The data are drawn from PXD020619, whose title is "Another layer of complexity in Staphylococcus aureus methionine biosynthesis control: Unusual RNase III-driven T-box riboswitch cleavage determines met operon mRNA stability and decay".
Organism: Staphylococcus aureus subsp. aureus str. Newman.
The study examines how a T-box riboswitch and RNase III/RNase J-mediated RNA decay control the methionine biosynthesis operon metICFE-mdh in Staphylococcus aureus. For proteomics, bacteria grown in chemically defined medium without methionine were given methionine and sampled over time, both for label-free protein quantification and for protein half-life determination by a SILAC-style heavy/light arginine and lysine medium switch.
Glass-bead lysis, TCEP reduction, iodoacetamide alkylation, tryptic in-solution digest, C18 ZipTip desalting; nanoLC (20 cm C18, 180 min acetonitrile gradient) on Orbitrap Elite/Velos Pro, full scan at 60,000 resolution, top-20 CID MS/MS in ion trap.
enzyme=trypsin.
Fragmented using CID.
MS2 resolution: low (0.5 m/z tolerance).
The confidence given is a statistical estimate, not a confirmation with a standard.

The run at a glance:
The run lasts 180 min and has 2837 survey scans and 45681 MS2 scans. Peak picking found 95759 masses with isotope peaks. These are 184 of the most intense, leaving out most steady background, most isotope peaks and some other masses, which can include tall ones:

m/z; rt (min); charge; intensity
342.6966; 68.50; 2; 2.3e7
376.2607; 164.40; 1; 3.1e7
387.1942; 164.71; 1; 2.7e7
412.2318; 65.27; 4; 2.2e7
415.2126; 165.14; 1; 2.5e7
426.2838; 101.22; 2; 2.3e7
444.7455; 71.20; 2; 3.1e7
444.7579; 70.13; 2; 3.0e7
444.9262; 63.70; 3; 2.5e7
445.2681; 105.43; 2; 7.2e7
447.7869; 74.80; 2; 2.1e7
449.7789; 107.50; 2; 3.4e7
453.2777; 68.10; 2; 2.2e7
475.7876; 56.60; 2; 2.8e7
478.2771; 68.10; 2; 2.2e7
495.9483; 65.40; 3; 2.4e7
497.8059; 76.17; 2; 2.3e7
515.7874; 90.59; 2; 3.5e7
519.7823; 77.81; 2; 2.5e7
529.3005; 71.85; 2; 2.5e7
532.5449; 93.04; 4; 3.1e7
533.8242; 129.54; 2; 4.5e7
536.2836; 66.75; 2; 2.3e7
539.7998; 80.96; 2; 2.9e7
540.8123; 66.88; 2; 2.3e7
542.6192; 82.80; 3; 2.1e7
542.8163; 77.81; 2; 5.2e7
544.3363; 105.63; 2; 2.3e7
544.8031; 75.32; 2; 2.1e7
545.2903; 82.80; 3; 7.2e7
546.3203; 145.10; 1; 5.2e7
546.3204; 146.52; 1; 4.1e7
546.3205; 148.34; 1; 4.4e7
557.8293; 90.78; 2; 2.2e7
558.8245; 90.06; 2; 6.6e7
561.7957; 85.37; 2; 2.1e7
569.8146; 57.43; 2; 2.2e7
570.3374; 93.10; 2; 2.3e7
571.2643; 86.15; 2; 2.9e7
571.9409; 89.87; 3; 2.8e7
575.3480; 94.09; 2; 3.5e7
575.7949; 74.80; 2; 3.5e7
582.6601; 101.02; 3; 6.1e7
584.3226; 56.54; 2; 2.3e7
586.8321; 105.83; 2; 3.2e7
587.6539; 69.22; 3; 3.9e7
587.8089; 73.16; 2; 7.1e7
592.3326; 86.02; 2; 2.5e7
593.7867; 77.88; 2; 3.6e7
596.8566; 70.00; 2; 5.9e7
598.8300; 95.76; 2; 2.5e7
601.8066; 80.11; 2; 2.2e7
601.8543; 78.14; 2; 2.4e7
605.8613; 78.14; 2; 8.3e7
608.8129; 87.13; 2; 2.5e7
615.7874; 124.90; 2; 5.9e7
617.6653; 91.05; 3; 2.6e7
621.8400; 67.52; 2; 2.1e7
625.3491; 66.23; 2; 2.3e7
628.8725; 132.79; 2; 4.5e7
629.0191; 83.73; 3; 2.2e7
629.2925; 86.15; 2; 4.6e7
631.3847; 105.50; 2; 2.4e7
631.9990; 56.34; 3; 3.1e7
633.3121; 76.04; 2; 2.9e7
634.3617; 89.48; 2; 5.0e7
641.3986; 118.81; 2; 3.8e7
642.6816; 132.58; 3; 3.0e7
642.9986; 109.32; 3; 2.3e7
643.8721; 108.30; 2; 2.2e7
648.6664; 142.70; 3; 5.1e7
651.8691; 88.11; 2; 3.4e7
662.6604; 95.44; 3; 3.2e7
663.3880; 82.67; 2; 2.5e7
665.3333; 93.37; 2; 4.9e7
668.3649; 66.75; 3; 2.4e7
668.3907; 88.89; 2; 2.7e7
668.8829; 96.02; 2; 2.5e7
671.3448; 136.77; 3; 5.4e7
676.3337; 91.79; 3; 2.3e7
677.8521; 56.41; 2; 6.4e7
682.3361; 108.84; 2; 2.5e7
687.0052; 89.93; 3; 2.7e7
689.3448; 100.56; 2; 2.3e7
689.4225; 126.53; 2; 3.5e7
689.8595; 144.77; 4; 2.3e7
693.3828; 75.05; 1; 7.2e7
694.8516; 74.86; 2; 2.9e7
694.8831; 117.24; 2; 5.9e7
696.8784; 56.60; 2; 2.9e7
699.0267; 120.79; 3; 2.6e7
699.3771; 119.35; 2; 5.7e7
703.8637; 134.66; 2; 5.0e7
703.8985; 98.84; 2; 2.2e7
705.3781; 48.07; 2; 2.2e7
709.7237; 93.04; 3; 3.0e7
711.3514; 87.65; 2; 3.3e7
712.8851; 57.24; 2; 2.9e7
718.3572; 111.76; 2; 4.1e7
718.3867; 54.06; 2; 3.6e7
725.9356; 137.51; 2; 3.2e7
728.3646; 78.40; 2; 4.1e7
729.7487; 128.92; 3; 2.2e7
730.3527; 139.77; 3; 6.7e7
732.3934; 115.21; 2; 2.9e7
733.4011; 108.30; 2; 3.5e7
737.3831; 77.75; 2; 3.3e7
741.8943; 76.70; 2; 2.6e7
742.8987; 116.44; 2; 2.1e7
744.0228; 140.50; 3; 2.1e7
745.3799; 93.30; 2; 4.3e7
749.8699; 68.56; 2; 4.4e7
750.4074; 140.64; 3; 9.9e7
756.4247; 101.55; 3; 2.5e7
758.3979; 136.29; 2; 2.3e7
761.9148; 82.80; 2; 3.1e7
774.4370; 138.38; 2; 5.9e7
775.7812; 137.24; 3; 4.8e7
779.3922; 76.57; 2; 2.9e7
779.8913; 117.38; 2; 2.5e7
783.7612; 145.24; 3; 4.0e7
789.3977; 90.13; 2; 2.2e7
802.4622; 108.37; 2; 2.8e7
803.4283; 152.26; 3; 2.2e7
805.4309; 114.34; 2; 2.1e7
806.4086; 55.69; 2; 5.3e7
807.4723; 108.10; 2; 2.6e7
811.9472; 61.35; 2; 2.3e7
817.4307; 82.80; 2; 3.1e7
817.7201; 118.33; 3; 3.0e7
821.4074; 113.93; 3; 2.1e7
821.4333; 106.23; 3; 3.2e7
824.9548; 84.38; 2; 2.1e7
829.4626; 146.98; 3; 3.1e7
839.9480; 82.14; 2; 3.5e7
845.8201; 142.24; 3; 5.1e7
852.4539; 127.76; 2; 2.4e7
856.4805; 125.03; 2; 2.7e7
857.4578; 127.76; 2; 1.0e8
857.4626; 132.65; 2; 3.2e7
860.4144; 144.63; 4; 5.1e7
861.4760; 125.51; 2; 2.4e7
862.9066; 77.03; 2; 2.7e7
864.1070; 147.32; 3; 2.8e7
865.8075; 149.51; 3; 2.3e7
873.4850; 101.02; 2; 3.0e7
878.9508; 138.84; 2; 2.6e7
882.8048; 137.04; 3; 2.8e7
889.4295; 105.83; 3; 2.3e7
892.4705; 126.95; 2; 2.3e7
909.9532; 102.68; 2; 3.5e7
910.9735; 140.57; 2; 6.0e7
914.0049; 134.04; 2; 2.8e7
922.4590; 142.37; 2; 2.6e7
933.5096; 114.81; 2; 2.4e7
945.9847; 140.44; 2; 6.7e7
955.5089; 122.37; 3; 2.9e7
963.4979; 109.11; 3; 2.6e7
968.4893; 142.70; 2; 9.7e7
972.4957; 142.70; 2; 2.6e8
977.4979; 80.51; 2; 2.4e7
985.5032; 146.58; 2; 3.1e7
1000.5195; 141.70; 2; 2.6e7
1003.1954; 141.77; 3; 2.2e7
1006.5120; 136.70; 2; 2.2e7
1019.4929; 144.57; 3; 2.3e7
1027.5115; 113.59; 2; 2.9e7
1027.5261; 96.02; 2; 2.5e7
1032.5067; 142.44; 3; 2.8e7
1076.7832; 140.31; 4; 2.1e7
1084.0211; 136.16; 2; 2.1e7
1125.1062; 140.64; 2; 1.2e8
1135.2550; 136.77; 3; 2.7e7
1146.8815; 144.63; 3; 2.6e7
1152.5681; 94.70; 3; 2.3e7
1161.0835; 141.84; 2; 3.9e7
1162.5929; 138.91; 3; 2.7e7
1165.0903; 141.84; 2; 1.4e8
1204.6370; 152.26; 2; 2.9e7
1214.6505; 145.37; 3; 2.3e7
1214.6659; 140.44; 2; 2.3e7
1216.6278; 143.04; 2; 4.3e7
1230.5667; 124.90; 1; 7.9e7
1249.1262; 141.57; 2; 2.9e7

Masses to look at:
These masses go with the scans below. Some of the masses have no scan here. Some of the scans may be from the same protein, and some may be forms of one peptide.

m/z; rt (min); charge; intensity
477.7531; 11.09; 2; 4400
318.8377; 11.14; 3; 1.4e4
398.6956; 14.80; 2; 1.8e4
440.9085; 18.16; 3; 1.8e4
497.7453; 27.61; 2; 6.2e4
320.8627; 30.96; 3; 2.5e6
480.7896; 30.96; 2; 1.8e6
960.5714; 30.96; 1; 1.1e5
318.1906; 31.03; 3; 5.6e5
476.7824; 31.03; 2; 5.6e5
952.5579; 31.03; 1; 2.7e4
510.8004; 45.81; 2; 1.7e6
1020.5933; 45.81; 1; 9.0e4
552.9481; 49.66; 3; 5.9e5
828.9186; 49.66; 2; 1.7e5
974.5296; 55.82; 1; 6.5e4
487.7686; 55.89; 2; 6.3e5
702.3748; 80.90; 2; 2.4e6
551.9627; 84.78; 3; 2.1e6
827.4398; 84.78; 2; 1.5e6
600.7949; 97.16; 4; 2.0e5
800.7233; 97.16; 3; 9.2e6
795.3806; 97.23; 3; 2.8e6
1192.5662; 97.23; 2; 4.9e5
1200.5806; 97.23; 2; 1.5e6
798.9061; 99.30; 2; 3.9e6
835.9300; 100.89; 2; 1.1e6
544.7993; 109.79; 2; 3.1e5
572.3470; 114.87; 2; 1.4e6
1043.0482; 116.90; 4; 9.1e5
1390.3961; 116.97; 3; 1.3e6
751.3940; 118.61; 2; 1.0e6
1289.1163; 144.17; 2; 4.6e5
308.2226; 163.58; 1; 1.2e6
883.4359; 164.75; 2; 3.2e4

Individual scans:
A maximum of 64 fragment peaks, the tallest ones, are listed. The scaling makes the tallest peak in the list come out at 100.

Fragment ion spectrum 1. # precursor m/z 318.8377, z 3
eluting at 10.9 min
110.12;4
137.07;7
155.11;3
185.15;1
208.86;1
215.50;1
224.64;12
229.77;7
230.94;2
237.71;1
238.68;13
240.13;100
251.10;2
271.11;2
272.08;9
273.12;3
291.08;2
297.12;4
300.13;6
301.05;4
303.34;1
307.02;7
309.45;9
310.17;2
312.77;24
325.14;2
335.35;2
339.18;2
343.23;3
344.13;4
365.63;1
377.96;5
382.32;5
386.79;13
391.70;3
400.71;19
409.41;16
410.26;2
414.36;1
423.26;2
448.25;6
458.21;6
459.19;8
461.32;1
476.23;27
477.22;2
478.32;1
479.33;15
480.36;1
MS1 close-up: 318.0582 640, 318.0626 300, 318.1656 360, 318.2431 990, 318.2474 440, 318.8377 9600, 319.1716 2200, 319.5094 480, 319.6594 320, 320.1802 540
Peaks accounted for:
y5++ 240.13
b4+ 476.23
y8++ 409.41
y5+ 479.33
b4++ 238.68
y4+ 382.32
b7++ 344.13
y1+ 155.11
y3+ 325.14
b3+ 339.18
b4+ isotope 477.22
y5+ isotope 480.36
Proposed sequence: HSNHPGGIK[Label:13C(6)15N(2)] [0.99]
From: Large ribosomal subunit protein uL13 (rplM, A6QJ60)

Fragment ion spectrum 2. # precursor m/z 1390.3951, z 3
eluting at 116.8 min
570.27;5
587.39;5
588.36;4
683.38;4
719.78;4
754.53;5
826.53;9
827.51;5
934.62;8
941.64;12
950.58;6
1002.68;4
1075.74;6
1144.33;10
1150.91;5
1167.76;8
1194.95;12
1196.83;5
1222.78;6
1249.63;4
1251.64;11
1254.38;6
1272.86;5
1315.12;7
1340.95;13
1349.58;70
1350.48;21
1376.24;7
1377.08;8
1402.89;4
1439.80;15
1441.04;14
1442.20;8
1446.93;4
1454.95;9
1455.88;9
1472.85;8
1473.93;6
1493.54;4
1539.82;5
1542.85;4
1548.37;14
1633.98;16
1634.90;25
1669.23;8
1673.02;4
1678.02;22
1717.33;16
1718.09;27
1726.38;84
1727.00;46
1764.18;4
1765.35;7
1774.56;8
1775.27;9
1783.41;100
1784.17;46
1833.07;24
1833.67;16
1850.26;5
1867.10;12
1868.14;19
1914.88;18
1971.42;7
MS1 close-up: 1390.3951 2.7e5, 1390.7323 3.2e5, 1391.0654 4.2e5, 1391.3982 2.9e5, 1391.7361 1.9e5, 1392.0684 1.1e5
Peaks accounted for:
y34++ 1783.41
y33++ 1726.38
y25++ 1349.58
y31++ 1633.98
y33-H2O++ or y33-NH3++ 1717.33
y13+ 1439.80
y17+ 1867.10
y22++ 1194.95
y8+ 941.64
y23++ 1251.64
y21++ 1144.33
b14-H2O+ 1454.95
y7+ 826.53
b14+ 1472.85
y10+ 1167.76
b14+ isotope 1473.93
y5+ 570.27
y7+ isotope 827.51
b5-H2O+ 587.39
b17-H2O+ 1764.18
Proposed sequence: QTIYVNPSGDNVIAPVLTGNLK[Label:13C(6)15N(2)]PNTDSNALIDQQNTSIK[Label:13C(6)15N(2)] [0.90]
From: Clumping factor A (clfA, Q53653)

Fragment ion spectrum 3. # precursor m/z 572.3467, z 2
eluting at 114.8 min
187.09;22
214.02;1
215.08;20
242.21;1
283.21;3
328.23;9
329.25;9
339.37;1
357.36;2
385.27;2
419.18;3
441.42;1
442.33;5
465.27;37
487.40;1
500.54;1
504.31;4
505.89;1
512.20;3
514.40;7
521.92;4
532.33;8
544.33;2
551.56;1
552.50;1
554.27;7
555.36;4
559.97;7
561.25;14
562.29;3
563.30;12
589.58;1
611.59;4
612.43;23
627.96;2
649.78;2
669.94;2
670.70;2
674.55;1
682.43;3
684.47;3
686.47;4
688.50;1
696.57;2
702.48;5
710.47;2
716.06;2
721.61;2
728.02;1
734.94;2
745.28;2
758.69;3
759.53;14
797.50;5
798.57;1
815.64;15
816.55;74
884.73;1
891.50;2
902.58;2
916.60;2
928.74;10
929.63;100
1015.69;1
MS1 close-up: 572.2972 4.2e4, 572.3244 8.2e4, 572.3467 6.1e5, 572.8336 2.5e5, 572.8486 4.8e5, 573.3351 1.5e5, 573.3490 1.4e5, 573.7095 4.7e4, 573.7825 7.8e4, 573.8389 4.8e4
Peaks accounted for:
y9+ 929.63
y8+ 816.55
y9++ 465.27
y6+ 612.43
a2+ 187.09
b2+ 215.08
b8+ 815.64
y7+ 759.53
parent-H2O++ 563.30
y3+ 329.25
b3+ 328.23
b5+ 532.33
b5-H2O+ 514.40
b7+ 702.48
y4+ 442.33
b8-H2O+ 797.50
a5+ 504.31
y10++ 521.92
b7-H2O+ 684.47
a4+ 357.36
b4+ 385.27
Proposed sequence: TLIGFGLLSSK[Label:13C(6)15N(2)] [0.99]
From: Clumping factor A (clfA, Q53653)

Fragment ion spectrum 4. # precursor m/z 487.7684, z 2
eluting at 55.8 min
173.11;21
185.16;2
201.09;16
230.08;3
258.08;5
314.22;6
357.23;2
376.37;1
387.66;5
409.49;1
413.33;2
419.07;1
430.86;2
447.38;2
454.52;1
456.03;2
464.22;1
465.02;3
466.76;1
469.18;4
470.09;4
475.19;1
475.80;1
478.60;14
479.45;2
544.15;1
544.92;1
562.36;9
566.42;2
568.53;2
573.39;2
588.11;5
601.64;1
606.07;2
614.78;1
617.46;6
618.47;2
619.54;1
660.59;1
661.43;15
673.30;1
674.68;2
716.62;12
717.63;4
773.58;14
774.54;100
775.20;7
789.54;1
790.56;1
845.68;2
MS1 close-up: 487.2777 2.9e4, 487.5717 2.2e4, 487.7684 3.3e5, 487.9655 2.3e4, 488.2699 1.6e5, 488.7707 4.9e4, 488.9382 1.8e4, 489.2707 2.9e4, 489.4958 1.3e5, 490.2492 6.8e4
Peaks accounted for:
y6+ 774.54
a2+ 173.11
b2+ 201.09
y5+ 661.43
parent-H2O++ 478.60
y4+ 562.36
b3+ 314.22
b4+ 413.33
Proposed sequence: TVLVDYEK[Label:13C(6)15N(2)] [0.98]
From: Clumping factor A (clfA, Q53653)

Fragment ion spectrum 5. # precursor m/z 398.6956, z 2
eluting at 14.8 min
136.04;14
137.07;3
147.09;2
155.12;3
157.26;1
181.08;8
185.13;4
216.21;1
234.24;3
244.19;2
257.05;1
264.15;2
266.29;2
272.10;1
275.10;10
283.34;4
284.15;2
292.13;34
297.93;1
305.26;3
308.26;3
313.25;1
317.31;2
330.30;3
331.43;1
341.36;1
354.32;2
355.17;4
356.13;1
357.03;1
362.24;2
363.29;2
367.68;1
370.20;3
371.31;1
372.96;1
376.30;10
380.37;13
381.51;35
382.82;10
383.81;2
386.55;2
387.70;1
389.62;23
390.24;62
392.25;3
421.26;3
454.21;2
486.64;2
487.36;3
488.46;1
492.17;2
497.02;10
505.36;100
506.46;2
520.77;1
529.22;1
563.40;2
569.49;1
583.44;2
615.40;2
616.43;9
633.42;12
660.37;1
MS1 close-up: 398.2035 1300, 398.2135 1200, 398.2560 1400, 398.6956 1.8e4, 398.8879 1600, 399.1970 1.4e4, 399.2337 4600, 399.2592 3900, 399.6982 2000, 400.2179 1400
Peaks accounted for:
y5+ 505.36
b2+ 292.13
parent-H2O++ 389.62
y6+ 633.42
y4+ 376.30
b2-NH3+ 275.10
y6-NH3+ 616.43
y5-H2O+ 487.36
b3+ 421.26
y3+ 305.26
y6-H2O++ 308.26
y2+ 234.24
y6++ 317.31
y5+ isotope 506.46
y5-H2O+ isotope 488.46
Proposed sequence: YQEAASK [0.99]
From: Large ribosomal subunit protein uL1 (rplA, A6QEJ0)

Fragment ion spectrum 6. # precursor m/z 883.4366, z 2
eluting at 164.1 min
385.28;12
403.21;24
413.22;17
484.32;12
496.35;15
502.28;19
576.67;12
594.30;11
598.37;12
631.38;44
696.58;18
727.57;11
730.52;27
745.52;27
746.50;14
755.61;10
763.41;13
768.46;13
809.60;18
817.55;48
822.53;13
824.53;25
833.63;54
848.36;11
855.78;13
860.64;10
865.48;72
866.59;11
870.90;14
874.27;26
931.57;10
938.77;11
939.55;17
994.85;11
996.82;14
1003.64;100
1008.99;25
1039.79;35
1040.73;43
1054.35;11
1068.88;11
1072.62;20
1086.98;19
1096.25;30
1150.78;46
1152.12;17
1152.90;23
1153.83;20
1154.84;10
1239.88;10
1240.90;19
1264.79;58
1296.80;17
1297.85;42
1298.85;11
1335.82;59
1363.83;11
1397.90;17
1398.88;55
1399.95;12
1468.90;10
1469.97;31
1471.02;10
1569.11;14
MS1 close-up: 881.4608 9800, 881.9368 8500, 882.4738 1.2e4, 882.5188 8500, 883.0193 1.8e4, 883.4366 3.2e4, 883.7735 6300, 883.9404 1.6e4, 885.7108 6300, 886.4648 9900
Peaks accounted for:
y9+ 1003.64
y12+ 1335.82
y11+ 1264.79
y7+ 817.55
y10+ 1150.78
y5+ 631.38
y6+ 730.52
b7-H2O+ 745.52
y3+ 403.21
b5+ or y4+ 502.28
b4-H2O+ 413.22
y14++ 768.46
b7+ 763.41
b5-H2O+ or y4-H2O+ 484.32
b6-H2O+ 598.37
y3-H2O+ 385.28
b13+ 1363.83
b9-H2O+ 931.57
Proposed sequence: ETSIANFDASVEVAFR[Label:13C(6)15N(4)] [0.99]
From: Large ribosomal subunit protein uL1 (rplA, A6QEJ0)

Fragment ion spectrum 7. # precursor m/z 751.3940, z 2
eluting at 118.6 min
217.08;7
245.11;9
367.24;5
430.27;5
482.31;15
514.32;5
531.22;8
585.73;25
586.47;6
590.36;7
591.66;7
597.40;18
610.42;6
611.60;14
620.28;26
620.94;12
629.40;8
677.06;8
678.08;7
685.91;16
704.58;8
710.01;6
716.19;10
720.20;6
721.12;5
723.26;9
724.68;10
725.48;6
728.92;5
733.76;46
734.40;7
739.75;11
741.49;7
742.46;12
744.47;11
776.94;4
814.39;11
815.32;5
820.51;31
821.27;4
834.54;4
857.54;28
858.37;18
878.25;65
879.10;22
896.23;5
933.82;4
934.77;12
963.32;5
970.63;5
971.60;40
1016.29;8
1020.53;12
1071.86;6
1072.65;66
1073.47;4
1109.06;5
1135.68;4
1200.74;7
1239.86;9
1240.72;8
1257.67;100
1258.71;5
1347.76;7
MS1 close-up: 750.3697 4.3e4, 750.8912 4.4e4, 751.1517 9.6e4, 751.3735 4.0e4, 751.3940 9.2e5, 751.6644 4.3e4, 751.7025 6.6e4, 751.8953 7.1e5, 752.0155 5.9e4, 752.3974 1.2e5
Peaks accounted for:
y11+ 1257.67
y9+ 1072.65
y8+ 971.60
y7+ 857.54
y5+ 597.40
y7+ isotope 858.37
y12++ 685.91
y4+ 482.31
parent-H2O++ 742.46
b9+ 1020.53
y6+ 744.47
b2+ 245.11
y12-H2O++ 677.06
b5+ 531.22
y11++ 629.40
a2+ 217.08
b12+ 1347.76
y10+ 1200.74
b7-NH3+ 741.49
b4+ 430.27
y11+ isotope 1258.71
y3+ 367.24
b5-NH3+ 514.32
b10+ 1135.68
y9+ isotope 1073.47
Proposed sequence: MIGQTNLFDDVLK[Label:13C(6)15N(2)] [0.99]
From: Uncharacterized protein (NWMN_1244, A0A0H3K8I0)

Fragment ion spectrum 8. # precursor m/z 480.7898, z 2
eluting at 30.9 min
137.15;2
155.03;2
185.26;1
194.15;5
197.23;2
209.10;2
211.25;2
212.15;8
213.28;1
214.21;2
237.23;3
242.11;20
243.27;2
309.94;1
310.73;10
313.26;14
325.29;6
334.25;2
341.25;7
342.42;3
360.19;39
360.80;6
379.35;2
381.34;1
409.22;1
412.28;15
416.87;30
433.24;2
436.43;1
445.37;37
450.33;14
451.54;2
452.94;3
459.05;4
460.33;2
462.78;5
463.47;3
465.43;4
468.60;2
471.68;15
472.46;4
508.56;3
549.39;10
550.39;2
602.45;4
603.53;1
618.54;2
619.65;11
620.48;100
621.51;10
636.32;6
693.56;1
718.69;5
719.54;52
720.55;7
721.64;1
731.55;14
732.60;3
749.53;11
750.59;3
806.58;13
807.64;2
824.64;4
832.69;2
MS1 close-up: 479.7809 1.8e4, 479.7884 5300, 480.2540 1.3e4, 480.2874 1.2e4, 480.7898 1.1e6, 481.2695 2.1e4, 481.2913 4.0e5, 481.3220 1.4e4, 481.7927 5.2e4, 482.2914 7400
Peaks accounted for:
y6+ 620.48
y7+ 719.54
y7++ 360.19
y9++ 445.37
y8++ 416.87
b3+ 242.11
parent-H2O++ 471.68
y4+ 412.28
a5+ 450.33
b8-H2O+ 731.55
a4+ 313.26
b9+ 806.58
b8+ 749.53
y6+ isotope 621.51
y6++ 310.73
b6+ 549.39
y2+ 212.15
y7+ isotope 720.55
b4+ 341.25
y3+ 325.29
b7+ 636.32
y2-H2O+ 194.15
y6-H2O+ 602.45
y5-H2O+ 465.43
b8-H2O+ isotope 732.60
b8+ isotope 750.59
a3+ 214.21
y8+ 832.69
y1+ 155.03
b9+ isotope 807.64
b6+ isotope 550.39
y6-H2O+ isotope 603.53
Proposed sequence: AGIVHASIGK[Label:13C(6)15N(2)] [0.99]
From: Large ribosomal subunit protein uL1 (rplA, A6QEJ0)

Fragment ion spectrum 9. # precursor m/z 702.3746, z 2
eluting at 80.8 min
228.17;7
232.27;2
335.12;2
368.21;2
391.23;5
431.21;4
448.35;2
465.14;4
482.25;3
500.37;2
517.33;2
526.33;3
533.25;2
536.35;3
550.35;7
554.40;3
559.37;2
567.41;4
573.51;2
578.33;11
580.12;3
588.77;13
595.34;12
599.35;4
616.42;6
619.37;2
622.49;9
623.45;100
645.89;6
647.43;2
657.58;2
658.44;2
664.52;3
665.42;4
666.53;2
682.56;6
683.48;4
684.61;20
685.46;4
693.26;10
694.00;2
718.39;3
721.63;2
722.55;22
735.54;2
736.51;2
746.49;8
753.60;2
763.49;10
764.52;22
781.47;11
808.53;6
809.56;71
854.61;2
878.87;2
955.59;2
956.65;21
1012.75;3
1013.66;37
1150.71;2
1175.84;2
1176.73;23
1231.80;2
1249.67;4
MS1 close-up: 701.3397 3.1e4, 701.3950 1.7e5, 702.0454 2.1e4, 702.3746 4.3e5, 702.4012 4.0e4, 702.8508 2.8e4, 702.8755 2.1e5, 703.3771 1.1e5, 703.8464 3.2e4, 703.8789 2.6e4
Peaks accounted for:
y6+ 623.45
y8+ 809.56
y10+ 1013.66
y11+ 1176.73
b7-NH3+ 764.52
y7+ 722.55
y9+ 956.65
y11++ 588.77
b5+ 595.34
b7+ 781.47
b5-NH3+ 578.33
parent-H2O++ 693.26
b7-H2O+ 763.49
b2+ 228.17
y12++ 645.89
b6+ 682.56
b3+ 391.23
a5+ 567.41
b4-NH3+ 431.21
b6-NH3+ 665.42
b12+ 1249.67
y5+ 526.33
b6-H2O+ 664.52
b12-H2O+ 1231.80
b4+ 448.35
b6-NH3+ isotope 666.53
b11+ 1150.71
Proposed sequence: LNYGFSVPNSAVK[Label:13C(6)15N(2)] [0.99]
From: Clumping factor A (clfA, Q53653)

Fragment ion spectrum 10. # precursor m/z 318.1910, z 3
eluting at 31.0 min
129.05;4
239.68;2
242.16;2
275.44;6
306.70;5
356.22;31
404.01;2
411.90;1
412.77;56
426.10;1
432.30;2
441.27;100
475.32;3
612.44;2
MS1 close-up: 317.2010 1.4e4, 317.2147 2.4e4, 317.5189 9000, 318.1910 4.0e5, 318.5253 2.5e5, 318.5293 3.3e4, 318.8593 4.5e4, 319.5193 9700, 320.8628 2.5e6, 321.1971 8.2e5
Against scan 8, this peptide measures about 8.01 Da lighter. The peaks in common include that scan's b3+. Moved by the same mass, divided by the ion's charge: scan 8's y6+ to 612.44, y6++ to 306.70, y7++ to 356.22, y8++ to 412.77, y9++ to 441.27.
Peaks accounted for:
y9++ 441.27
y8++ 412.77
y7++ 356.22
y6++ 306.70
b2+ 129.05
y5+ 475.32
b5++ 239.68
b3+ 242.16
y6+ 612.44
Proposed sequence: AGIVHASIGK [0.99]
From: Large ribosomal subunit protein uL1 (rplA, A6QEJ0)

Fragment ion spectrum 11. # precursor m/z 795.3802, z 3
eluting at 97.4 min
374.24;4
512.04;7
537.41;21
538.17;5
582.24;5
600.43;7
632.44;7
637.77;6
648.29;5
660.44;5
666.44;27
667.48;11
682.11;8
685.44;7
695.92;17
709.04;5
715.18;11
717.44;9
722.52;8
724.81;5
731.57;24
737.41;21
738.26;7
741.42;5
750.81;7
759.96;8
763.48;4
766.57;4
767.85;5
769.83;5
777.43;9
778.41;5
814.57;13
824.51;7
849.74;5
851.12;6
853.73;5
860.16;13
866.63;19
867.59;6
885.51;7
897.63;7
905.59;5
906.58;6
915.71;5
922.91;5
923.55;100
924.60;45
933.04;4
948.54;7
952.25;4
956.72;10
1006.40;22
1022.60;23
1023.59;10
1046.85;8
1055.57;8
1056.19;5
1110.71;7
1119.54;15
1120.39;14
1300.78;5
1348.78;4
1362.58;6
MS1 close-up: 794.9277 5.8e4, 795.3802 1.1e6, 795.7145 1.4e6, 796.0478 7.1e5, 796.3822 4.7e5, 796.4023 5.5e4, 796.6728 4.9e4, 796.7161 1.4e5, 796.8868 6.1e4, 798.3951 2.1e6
Peaks accounted for:
y8+ 923.55
y5+ 666.44
b15++ 731.57
y9+ 1022.60
b20++ 1006.40
y6+ 737.41
y4+ 537.41
y7+ 866.63
b22++ 1119.54
b18++ 860.16
b8+ 814.57
y13++ 715.18
y9+ isotope 1023.59
b21-H2O++ 1046.85
b14++ 682.11
b16++ 759.96
b21++ 1055.57
b7+ 685.44
b13++ 600.43
y6+ isotope 738.26
b17++ 824.51
b9+ 885.51
b14+ 1362.58
y8-NH3+ 906.58
y11+ 1300.78
y8-H2O+ 905.59
y3+ 374.24
Proposed sequence: GDKIAEAEAAGADYVGEAEYVQK [0.99]
From: Large ribosomal subunit protein uL1 (rplA, A6QEJ0)

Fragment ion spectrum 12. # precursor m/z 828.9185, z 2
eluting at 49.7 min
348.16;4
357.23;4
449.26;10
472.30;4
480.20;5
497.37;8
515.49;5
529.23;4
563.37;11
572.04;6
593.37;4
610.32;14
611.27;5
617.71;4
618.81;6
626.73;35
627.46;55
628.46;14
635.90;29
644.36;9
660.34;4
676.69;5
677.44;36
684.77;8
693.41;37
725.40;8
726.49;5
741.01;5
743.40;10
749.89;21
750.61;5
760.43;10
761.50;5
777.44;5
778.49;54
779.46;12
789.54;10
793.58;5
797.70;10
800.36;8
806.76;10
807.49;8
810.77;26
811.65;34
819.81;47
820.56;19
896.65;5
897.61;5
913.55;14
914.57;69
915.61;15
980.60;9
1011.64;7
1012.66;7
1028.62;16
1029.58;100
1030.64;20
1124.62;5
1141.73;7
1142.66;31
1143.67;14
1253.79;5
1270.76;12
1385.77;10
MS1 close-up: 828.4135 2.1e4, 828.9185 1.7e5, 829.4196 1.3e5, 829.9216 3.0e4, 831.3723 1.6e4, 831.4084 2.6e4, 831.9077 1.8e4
Peaks accounted for:
y8+ 1029.58
y7+ 914.57
y6+ 778.49
parent-H2O++ 819.81
y11++ 693.41
y5+ 677.44
y9+ 1142.66
y10++ 635.90
y12++ 749.89
y8+ isotope 1030.64
y7+ isotope 915.61
b6+ 628.46
b6-H2O+ 610.32
y9+ isotope 1143.67
y10+ 1270.76
y6+ isotope 779.46
y4+ 563.37
y11+ 1385.77
y3+ 449.26
y6-H2O+ 760.43
b7+ 743.40
b9+ 980.60
b5-H2O+ 497.37
b7-H2O+ 725.40
y8-H2O+ 1011.64
y9++ 572.04
y9-H2O+ 1124.62
y7-H2O+ 896.65
y10-NH3+ 1253.79
y12-H2O++ 741.01
y5-NH3+ 660.34
y2+ 348.16
Proposed sequence: GTIDQIDK[Label:13C(6)15N(2)]TNNTYR[Label:13C(6)15N(4)] [0.99]
From: Clumping factor A (clfA, Q53653)

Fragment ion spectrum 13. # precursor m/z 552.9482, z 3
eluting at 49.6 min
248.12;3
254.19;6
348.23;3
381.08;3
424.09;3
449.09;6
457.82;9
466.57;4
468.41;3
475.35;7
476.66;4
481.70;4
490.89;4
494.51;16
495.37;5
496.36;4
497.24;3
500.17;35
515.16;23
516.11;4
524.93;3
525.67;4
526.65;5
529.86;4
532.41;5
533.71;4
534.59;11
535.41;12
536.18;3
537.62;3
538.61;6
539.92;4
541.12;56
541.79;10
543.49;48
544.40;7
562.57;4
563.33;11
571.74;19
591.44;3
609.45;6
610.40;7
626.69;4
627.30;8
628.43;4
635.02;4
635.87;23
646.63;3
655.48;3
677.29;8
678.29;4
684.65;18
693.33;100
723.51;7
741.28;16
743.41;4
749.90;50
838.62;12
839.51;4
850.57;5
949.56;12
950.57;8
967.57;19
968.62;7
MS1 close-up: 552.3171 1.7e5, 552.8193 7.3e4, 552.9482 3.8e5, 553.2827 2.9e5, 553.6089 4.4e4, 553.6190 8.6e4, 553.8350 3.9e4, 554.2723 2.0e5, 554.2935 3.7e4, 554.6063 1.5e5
The same neutral mass as scan 12, in a different charge state and at about the same time. Shared peaks include that scan's b7+, y2+, y4+, y5+, y9++, y10++, y11++ and y12++.
Peaks accounted for:
y11++ 693.33
y12++ 749.90
y12+++ 500.17
b5+ or y8++ 515.16
y10++ 635.87
y9++ 571.74
y11-H2O++ or y11-NH3++ 684.65
y12-H2O++ or y12-NH3++ 741.28
y4+ 563.33
y7++ 457.82
y5+ 677.29
y5+ isotope 678.29
b7+ 743.41
b9++ 490.89
b12++ 655.48
y2+ 348.23
Proposed sequence: GTIDQIDK[Label:13C(6)15N(2)]TNNTYR[Label:13C(6)15N(4)] [0.99]
From: Clumping factor A (clfA, Q53653)

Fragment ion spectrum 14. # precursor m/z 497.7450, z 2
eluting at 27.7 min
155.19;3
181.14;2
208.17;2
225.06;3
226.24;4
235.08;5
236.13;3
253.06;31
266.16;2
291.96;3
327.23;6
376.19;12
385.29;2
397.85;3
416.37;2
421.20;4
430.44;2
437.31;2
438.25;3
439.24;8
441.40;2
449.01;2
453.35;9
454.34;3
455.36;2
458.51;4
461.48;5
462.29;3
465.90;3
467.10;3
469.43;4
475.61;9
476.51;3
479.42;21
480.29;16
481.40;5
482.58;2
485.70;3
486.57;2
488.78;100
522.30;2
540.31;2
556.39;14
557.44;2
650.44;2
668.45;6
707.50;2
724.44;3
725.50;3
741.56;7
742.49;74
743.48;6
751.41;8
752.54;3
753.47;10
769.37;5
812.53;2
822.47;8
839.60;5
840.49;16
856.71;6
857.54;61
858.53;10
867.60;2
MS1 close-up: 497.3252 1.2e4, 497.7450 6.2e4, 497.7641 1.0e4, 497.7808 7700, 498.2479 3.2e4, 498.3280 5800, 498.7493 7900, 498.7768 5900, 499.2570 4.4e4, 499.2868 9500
Peaks accounted for:
parent-H2O++ 488.78
y6+ 742.49
y7+ 857.54
b2+ 253.06
b7+ or y7-NH3+ 840.49
y5+ 556.39
b6-H2O++ 376.19
y7+ isotope 858.53
b6-H2O+ 751.41
b7-H2O+ 822.47
b3+ 439.24
y6+ isotope 743.48
b5+ 668.45
y3+ 327.23
b2-H2O+ 235.08
b6+ 769.37
b3-H2O+ 421.20
y2+ 226.24
b6-H2O+ isotope 752.54
y1+ 155.19
y6-NH3+ 725.50
y6-H2O+ 724.44
b4-H2O+ 522.30
b4+ 540.31
y5+ isotope 557.44
y4-H2O+ 437.31
y2-H2O+ 208.17
Proposed sequence: HDWTQTAK[Label:13C(6)15N(2)] [0.99]
From: Uncharacterized protein (NWMN_1244, A0A0H3K8I0)

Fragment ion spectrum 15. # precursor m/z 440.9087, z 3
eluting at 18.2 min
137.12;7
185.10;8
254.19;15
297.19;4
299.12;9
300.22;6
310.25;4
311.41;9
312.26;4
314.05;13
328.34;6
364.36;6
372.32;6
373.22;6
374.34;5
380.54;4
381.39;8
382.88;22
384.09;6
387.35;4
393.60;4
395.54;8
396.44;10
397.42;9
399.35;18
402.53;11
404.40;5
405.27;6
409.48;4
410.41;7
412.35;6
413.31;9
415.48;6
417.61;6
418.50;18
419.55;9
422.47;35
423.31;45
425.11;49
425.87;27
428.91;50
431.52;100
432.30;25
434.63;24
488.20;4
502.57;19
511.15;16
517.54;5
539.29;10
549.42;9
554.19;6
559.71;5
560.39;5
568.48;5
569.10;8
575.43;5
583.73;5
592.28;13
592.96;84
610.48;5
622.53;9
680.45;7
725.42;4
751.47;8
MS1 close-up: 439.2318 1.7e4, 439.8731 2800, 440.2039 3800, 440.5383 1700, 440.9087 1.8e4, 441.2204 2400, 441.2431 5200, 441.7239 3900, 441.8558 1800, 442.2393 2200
Peaks accounted for:
y10++ 592.96
y7++ 382.88
y3+ 399.35
y9++ or b9++ 511.15
b4-H2O+ 539.29
y5+ 622.53
y1+ 185.10
Proposed sequence: K[Label:13C(6)15N(2)]YQEAASK[Label:13C(6)15N(2)]VDR[Label:13C(6)15N(4)] [0.98]
From: Large ribosomal subunit protein uL1 (rplA, A6QEJ0)

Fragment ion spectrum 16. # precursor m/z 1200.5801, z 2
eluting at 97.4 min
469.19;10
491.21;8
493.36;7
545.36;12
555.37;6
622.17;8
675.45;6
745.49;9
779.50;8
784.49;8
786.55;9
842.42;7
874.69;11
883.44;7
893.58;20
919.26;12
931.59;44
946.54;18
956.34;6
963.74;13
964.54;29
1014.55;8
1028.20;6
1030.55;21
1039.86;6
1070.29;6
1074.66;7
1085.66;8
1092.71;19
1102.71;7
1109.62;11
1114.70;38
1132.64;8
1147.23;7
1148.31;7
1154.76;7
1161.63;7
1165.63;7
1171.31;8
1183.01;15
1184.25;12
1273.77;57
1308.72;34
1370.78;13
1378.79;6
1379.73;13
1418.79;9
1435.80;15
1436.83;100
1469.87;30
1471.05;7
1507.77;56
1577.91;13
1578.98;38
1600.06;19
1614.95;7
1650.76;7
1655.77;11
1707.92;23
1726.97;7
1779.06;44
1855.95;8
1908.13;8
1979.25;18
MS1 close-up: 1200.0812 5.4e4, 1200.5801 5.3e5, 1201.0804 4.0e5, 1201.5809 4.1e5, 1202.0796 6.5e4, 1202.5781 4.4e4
Peaks accounted for:
y13+ 1436.83
y14+ 1507.77
y17+ 1779.06
y8+ 931.59
y15+ 1578.98
y21++ 1114.70
y11+ 1308.72
b15+ 1469.87
b10+ 964.54
y16+ 1707.92
y9+ 1030.55
b9+ 893.58
b12+ 1092.71
b10-H2O+ 946.54
b14+ 1370.78
y12+ 1379.73
y4+ 545.36
y7+ 874.69
b17+ 1655.77
y6+ 745.49
y13-H2O+ 1418.79
b19+ 1855.95
y18+ 1908.13
b15+ isotope 1471.05
b18+ 1726.97
b5+ 493.36
b12-H2O+ 1074.66
b7-H2O+ 675.45
Proposed sequence: GDK[Label:13C(6)15N(2)]IAEAEAAGADYVGEAEYVQK[Label:13C(6)15N(2)] [0.99]
From: Large ribosomal subunit protein uL1 (rplA, A6QEJ0)

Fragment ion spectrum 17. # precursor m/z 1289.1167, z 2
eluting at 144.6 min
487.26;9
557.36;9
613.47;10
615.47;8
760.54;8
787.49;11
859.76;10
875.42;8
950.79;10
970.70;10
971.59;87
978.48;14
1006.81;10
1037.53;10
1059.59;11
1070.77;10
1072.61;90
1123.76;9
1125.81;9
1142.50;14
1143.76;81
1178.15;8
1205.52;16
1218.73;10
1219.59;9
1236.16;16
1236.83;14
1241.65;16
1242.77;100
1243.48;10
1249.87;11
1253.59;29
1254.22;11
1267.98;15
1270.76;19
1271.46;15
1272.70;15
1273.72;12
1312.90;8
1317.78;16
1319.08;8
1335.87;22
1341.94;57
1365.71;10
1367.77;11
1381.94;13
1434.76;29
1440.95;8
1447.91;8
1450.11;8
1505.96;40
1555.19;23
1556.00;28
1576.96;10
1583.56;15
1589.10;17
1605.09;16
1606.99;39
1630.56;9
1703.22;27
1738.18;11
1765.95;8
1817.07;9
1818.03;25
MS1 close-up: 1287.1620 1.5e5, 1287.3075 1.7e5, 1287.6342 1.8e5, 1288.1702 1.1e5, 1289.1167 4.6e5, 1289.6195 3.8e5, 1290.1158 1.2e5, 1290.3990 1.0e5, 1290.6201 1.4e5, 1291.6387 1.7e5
Peaks accounted for:
y12+ 1242.77
y10+ 1072.61
y9+ 971.59
y11+ 1143.76
y13+ 1341.94
b13+ 1505.96
b14+ 1606.99
b12+ 1434.76
y15+ 1556.00
y16+ 1703.22
y17+ 1818.03
b11+ 1335.87
b14-H2O+ 1589.10
b11-H2O+ 1317.78
b10+ 1236.83
b10-H2O+ 1218.73
b5+ 613.47
b7+ 875.42
b6+ 760.54
y14+ 1440.95
Proposed sequence: IQQGWFDFDVVVATPDMMGEVGK[Label:13C(6)15N(2)] [0.90]
From: Large ribosomal subunit protein uL1 (rplA, A6QEJ0)

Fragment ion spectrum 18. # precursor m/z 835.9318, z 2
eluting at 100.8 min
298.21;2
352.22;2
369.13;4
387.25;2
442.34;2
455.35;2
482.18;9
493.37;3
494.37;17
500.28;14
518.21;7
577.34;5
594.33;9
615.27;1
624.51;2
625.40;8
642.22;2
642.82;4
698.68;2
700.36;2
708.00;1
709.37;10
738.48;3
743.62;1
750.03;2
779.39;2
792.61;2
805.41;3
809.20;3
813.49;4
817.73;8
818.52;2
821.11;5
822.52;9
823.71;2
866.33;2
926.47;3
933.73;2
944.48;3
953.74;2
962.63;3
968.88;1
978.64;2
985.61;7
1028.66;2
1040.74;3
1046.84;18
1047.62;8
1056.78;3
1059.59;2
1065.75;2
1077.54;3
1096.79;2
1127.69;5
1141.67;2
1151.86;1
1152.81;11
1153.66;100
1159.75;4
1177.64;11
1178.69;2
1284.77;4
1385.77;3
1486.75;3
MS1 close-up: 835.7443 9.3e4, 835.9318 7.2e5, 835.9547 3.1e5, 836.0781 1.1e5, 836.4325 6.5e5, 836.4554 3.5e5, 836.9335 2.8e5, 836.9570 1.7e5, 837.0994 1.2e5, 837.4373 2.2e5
Peaks accounted for:
y10+ 1153.66
b5-H2O+ 500.28
y6+ 709.37
y5+ 594.33
y7+ 822.52
b5+ 518.21
y8+ 985.61
b4-H2O+ 369.13
y11++ 642.82
y11+ 1284.77
b9+ 962.63
y12+ 1385.77
y9+ 1056.78
b9-H2O+ 944.48
y7-NH3+ 805.41
y8++ 493.37
b10+ 1077.54
y7+ isotope 823.71
b4+ 387.25
y13++ 750.03
b10-H2O+ 1059.59
Proposed sequence: ATLTMPAYIDPENVK[Label:13C(6)15N(2)] [0.99]
From: Clumping factor A (clfA, Q53653)

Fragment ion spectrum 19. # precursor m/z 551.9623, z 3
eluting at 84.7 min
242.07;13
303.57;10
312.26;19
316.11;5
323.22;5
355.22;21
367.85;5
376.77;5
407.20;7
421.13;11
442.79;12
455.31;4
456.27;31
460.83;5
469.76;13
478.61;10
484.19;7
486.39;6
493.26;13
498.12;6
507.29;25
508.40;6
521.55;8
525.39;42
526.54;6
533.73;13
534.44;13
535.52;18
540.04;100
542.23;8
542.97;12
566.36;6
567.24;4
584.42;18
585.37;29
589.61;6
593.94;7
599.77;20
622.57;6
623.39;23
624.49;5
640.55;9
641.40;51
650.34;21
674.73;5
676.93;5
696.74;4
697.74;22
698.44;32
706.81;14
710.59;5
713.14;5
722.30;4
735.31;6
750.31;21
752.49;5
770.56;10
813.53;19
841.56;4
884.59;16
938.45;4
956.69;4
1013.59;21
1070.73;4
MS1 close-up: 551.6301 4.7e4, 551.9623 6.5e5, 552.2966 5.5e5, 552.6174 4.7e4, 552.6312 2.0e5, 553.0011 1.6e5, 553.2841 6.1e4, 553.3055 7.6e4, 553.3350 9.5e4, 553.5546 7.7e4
Peaks accounted for:
y6+ 641.40
b5+ 698.44
y4+ 456.27
b4+ 585.37
b8++ 507.29
y6-H2O+ 623.39
b8+ 1013.59
y3+ 355.22
b11++ 650.34
b10++ 599.77
b6+ 813.53
y10++ 535.52
y5+ 584.42
b7+ 884.59
b12++ 706.81
y9-H2O++ 469.76
y2+ 242.07
b7++ 442.79
y8++ 421.13
y7+ 770.56
y9++ 478.61
y5-H2O+ 566.36
b3+ 486.39
y7-H2O++ 376.77
y6-H2O+ isotope 624.49
b2+ 323.22
y8+ 841.56
y9-H2O+ 938.45
Proposed sequence: K[Label:13C(6)15N(2)]WYVIDAEGQTLGR[Label:13C(6)15N(4)] [0.99]
From: Large ribosomal subunit protein uL13 (rplM, A6QJ60)

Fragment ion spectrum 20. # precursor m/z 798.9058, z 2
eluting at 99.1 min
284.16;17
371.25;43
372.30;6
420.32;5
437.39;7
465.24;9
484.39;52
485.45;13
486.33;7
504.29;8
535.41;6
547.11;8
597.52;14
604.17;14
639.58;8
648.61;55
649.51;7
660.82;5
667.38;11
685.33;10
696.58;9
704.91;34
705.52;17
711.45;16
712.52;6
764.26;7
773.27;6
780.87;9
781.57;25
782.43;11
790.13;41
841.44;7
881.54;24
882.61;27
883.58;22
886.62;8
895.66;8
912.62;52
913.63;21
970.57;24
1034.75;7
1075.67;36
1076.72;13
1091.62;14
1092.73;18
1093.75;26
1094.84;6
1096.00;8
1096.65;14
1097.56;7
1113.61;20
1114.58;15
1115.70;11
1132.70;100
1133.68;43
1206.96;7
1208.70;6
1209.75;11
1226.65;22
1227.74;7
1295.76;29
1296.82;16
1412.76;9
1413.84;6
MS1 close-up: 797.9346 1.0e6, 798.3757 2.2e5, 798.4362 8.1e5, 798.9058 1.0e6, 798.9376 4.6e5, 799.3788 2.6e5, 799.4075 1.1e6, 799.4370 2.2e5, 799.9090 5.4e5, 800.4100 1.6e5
Peaks accounted for:
y9+ 1132.70
y10++ 648.61
y3+ 484.39
y7+ 912.62
y2+ 371.25
y9+ isotope 1133.68
parent-H2O++ 790.13
y8+ 1075.67
y11++ 704.91
y10+ 1295.76
y6-NH3+ or b7-H2O+ 781.57
b11+ 1226.65
y7+ isotope 913.63
b10+ 1113.61
b3-H2O+ 284.16
y5+ 711.45
y10+ isotope 1296.82
b10+ isotope 1114.58
y4+ 597.52
b10-NH3+ 1096.65
y8+ isotope 1076.72
y3+ isotope 485.45
b6-H2O+ 667.38
b11-NH3+ 1209.75
b6+ 685.33
b4+ 465.24
b12+ 1412.76
y10-H2O++ 639.58
b8+ 886.62
y7-NH3+ 895.66
b5-H2O+ 504.29
b11+ isotope 1227.74
b10-NH3+ isotope 1097.56
a4+ 437.39
y2+ isotope 372.30
y5+ isotope 712.52
b12+ isotope 1413.84
b11-H2O+ 1208.70
Proposed sequence: STLYGYNSNIIWR[Label:13C(6)15N(4)] [0.99]
From: Clumping factor A (clfA, Q53653)

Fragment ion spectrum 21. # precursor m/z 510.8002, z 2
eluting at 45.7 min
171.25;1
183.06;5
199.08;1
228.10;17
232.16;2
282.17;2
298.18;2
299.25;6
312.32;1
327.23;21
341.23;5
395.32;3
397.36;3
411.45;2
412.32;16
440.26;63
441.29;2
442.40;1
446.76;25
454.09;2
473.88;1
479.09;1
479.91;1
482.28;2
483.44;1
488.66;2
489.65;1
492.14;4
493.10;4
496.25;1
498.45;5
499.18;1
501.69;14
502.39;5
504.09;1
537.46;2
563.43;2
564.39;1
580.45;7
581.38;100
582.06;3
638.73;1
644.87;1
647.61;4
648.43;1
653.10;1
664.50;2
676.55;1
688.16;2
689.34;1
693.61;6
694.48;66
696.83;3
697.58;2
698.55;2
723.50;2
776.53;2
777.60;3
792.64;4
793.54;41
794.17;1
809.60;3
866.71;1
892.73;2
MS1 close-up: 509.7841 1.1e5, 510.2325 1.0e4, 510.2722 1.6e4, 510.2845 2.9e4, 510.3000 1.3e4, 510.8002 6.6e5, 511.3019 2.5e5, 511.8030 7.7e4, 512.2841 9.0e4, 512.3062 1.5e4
Peaks accounted for:
y6+ 581.38
y7+ 694.48
b5+ 440.26
y8+ 793.54
y9++ 446.76
b4+ 327.23
b3+ 228.10
a5+ 412.32
parent-H2O++ 501.69
a4+ 299.25
y8++ 397.36
b9+ 809.60
y9+ 892.73
y6-H2O+ 563.43
y10++ 482.28
b5+ isotope 441.29
Proposed sequence: GAVVLPNGTGK[Label:13C(6)15N(2)] [0.99]
From: Large ribosomal subunit protein uL1 (rplA, A6QEJ0)

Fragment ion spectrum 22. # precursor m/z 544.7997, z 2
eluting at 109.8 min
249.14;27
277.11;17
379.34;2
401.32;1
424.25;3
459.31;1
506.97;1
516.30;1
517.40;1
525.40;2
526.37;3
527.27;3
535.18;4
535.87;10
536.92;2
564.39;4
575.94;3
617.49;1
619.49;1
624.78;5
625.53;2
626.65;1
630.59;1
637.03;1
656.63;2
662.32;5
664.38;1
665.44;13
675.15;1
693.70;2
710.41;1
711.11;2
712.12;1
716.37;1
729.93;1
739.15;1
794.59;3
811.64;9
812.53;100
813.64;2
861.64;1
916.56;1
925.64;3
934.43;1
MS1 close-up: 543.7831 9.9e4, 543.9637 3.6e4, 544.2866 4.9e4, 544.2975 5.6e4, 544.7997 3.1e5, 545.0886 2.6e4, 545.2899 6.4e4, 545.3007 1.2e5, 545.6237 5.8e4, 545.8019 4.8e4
Peaks accounted for:
y6+ 812.53
a2+ 249.14
b2+ 277.11
y5+ 665.44
parent-H2O++ 535.87
y4+ 564.39
y7+ 925.64
b3+ 424.25
y6-H2O+ 794.59
b4+ 525.40
y6+ isotope 813.64
Proposed sequence: YLFTYFVK[Label:13C(6)15N(2)] [0.99]
From: Uncharacterized protein (NWMN_2269, A0A0H3KA77)

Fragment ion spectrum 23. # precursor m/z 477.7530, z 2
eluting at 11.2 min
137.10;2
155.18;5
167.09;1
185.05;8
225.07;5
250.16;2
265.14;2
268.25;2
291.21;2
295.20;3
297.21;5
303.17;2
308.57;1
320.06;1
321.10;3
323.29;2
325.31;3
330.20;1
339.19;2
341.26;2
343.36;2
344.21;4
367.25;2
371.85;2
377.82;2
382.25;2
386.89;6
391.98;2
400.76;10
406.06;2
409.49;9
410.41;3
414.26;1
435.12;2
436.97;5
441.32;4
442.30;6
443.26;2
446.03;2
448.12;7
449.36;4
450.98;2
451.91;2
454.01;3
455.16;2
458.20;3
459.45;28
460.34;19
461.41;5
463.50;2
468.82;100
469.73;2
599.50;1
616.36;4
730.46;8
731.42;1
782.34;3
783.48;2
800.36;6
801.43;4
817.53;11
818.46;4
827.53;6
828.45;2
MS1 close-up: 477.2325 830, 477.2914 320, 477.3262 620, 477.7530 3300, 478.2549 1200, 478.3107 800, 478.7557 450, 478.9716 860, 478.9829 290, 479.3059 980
The same neutral mass as scan 1, at another charge and at about the same time. Recurring here: that scan's y1+, y3+ and y8++.
Peaks accounted for:
parent-H2O++ 468.82
y8+ 817.53
y8++ 409.49
y7+ 730.46
b8+ 800.36
b2+ 225.07
y1+ 155.18
y8+ isotope 818.46
y6+ 616.36
b8+ isotope 801.43
b4-H2O+ 458.20
b8-H2O+ 782.34
b3-H2O+ 321.10
y3+ 325.31
y1-H2O+ 137.10
y2+ 268.25
y7+ isotope 731.42
Proposed sequence: HSNHPGGIK[Label:13C(6)15N(2)] [0.99]
From: Large ribosomal subunit protein uL13 (rplM, A6QJ60)

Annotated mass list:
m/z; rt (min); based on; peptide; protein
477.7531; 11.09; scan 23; HSNHPGGIK[Label:13C(6)15N(2)]; rplM
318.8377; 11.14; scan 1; HSNHPGGIK[Label:13C(6)15N(2)]; rplM
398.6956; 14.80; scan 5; YQEAASK; rplA
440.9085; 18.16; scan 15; K[Label:13C(6)15N(2)]YQEAASK[Label:13C(6)15N(2)]VDR[Label:13C(6)15N(4)]; rplA
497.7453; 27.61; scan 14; HDWTQTAK[Label:13C(6)15N(2)]; Uncharacterized protein (A0A0H3K8I0)
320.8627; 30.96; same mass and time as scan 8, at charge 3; AGIVHASIGK[Label:13C(6)15N(2)]; rplA
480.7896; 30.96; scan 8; AGIVHASIGK[Label:13C(6)15N(2)]; rplA
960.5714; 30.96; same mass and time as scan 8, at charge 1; AGIVHASIGK[Label:13C(6)15N(2)]; rplA
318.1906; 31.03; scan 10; AGIVHASIGK; rplA
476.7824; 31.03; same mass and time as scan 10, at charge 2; AGIVHASIGK; rplA
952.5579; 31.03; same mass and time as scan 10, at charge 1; AGIVHASIGK; rplA
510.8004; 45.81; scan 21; GAVVLPNGTGK[Label:13C(6)15N(2)]; rplA
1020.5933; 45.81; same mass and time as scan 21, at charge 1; GAVVLPNGTGK[Label:13C(6)15N(2)]; rplA
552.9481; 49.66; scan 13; GTIDQIDK[Label:13C(6)15N(2)]TNNTYR[Label:13C(6)15N(4)]; clfA
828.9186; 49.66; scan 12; GTIDQIDK[Label:13C(6)15N(2)]TNNTYR[Label:13C(6)15N(4)]; clfA
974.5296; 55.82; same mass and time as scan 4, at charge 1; TVLVDYEK[Label:13C(6)15N(2)]; clfA
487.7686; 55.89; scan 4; TVLVDYEK[Label:13C(6)15N(2)]; clfA
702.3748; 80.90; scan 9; LNYGFSVPNSAVK[Label:13C(6)15N(2)]; clfA
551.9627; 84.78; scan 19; K[Label:13C(6)15N(2)]WYVIDAEGQTLGR[Label:13C(6)15N(4)]; rplM
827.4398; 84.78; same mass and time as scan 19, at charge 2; K[Label:13C(6)15N(2)]WYVIDAEGQTLGR[Label:13C(6)15N(4)]; rplM
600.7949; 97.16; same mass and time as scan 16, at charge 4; GDK[Label:13C(6)15N(2)]IAEAEAAGADYVGEAEYVQK[Label:13C(6)15N(2)]; rplA
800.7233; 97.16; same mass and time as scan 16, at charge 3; GDK[Label:13C(6)15N(2)]IAEAEAAGADYVGEAEYVQK[Label:13C(6)15N(2)]; rplA
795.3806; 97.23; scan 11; GDKIAEAEAAGADYVGEAEYVQK; rplA
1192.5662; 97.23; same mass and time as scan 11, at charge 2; GDKIAEAEAAGADYVGEAEYVQK; rplA
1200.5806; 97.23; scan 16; GDK[Label:13C(6)15N(2)]IAEAEAAGADYVGEAEYVQK[Label:13C(6)15N(2)]; rplA
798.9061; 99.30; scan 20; STLYGYNSNIIWR[Label:13C(6)15N(4)]; clfA
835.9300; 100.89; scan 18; ATLTMPAYIDPENVK[Label:13C(6)15N(2)]; clfA
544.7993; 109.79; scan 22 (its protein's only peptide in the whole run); YLFTYFVK[Label:13C(6)15N(2)]; Uncharacterized protein (A0A0H3KA77) (rests on one peptide)
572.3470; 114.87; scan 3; TLIGFGLLSSK[Label:13C(6)15N(2)]; clfA
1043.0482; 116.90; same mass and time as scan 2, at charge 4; QTIYVNPSGDNVIAPVLTGNLK[Label:13C(6)15N(2)]PNTDSNALIDQQNTSIK[Label:13C(6)15N(2)]; clfA
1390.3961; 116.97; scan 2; QTIYVNPSGDNVIAPVLTGNLK[Label:13C(6)15N(2)]PNTDSNALIDQQNTSIK[Label:13C(6)15N(2)]; clfA
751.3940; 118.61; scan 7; MIGQTNLFDDVLK[Label:13C(6)15N(2)]; Uncharacterized protein (A0A0H3K8I0)
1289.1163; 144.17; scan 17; IQQGWFDFDVVVATPDMMGEVGK[Label:13C(6)15N(2)]; rplA
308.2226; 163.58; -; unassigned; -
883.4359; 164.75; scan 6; ETSIANFDASVEVAFR[Label:13C(6)15N(4)]; rplA

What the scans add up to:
- Scans 1, 19 and 23: 2 peptides of Large ribosomal subunit protein uL13 (rplM, A6QJ60). These scans cover residues 15-28 and 78-86 of its 145 residues.
- Scans 2, 3, 4, 9, 12, 13, 18 and 20: 7 peptides of Clumping factor A (clfA, Q53653). These scans cover residues 25-35, 259-271, 331-345, 364-371, 382-434 and 507-519 of its 933 residues.
- Scans 5, 6, 8, 10, 11, 15, 16, 17 and 21: 7 peptides of Large ribosomal subunit protein uL1 (rplA, A6QEJ0). These scans cover residues 7-17, 32-47, 61-71, 81-126 and 168-177 of its 230 residues.
- Scans 7 and 14: 2 peptides of Uncharacterized protein (NWMN_1244, A0A0H3K8I0). These scans cover residues 1-13 and 97-104 of its 104 residues.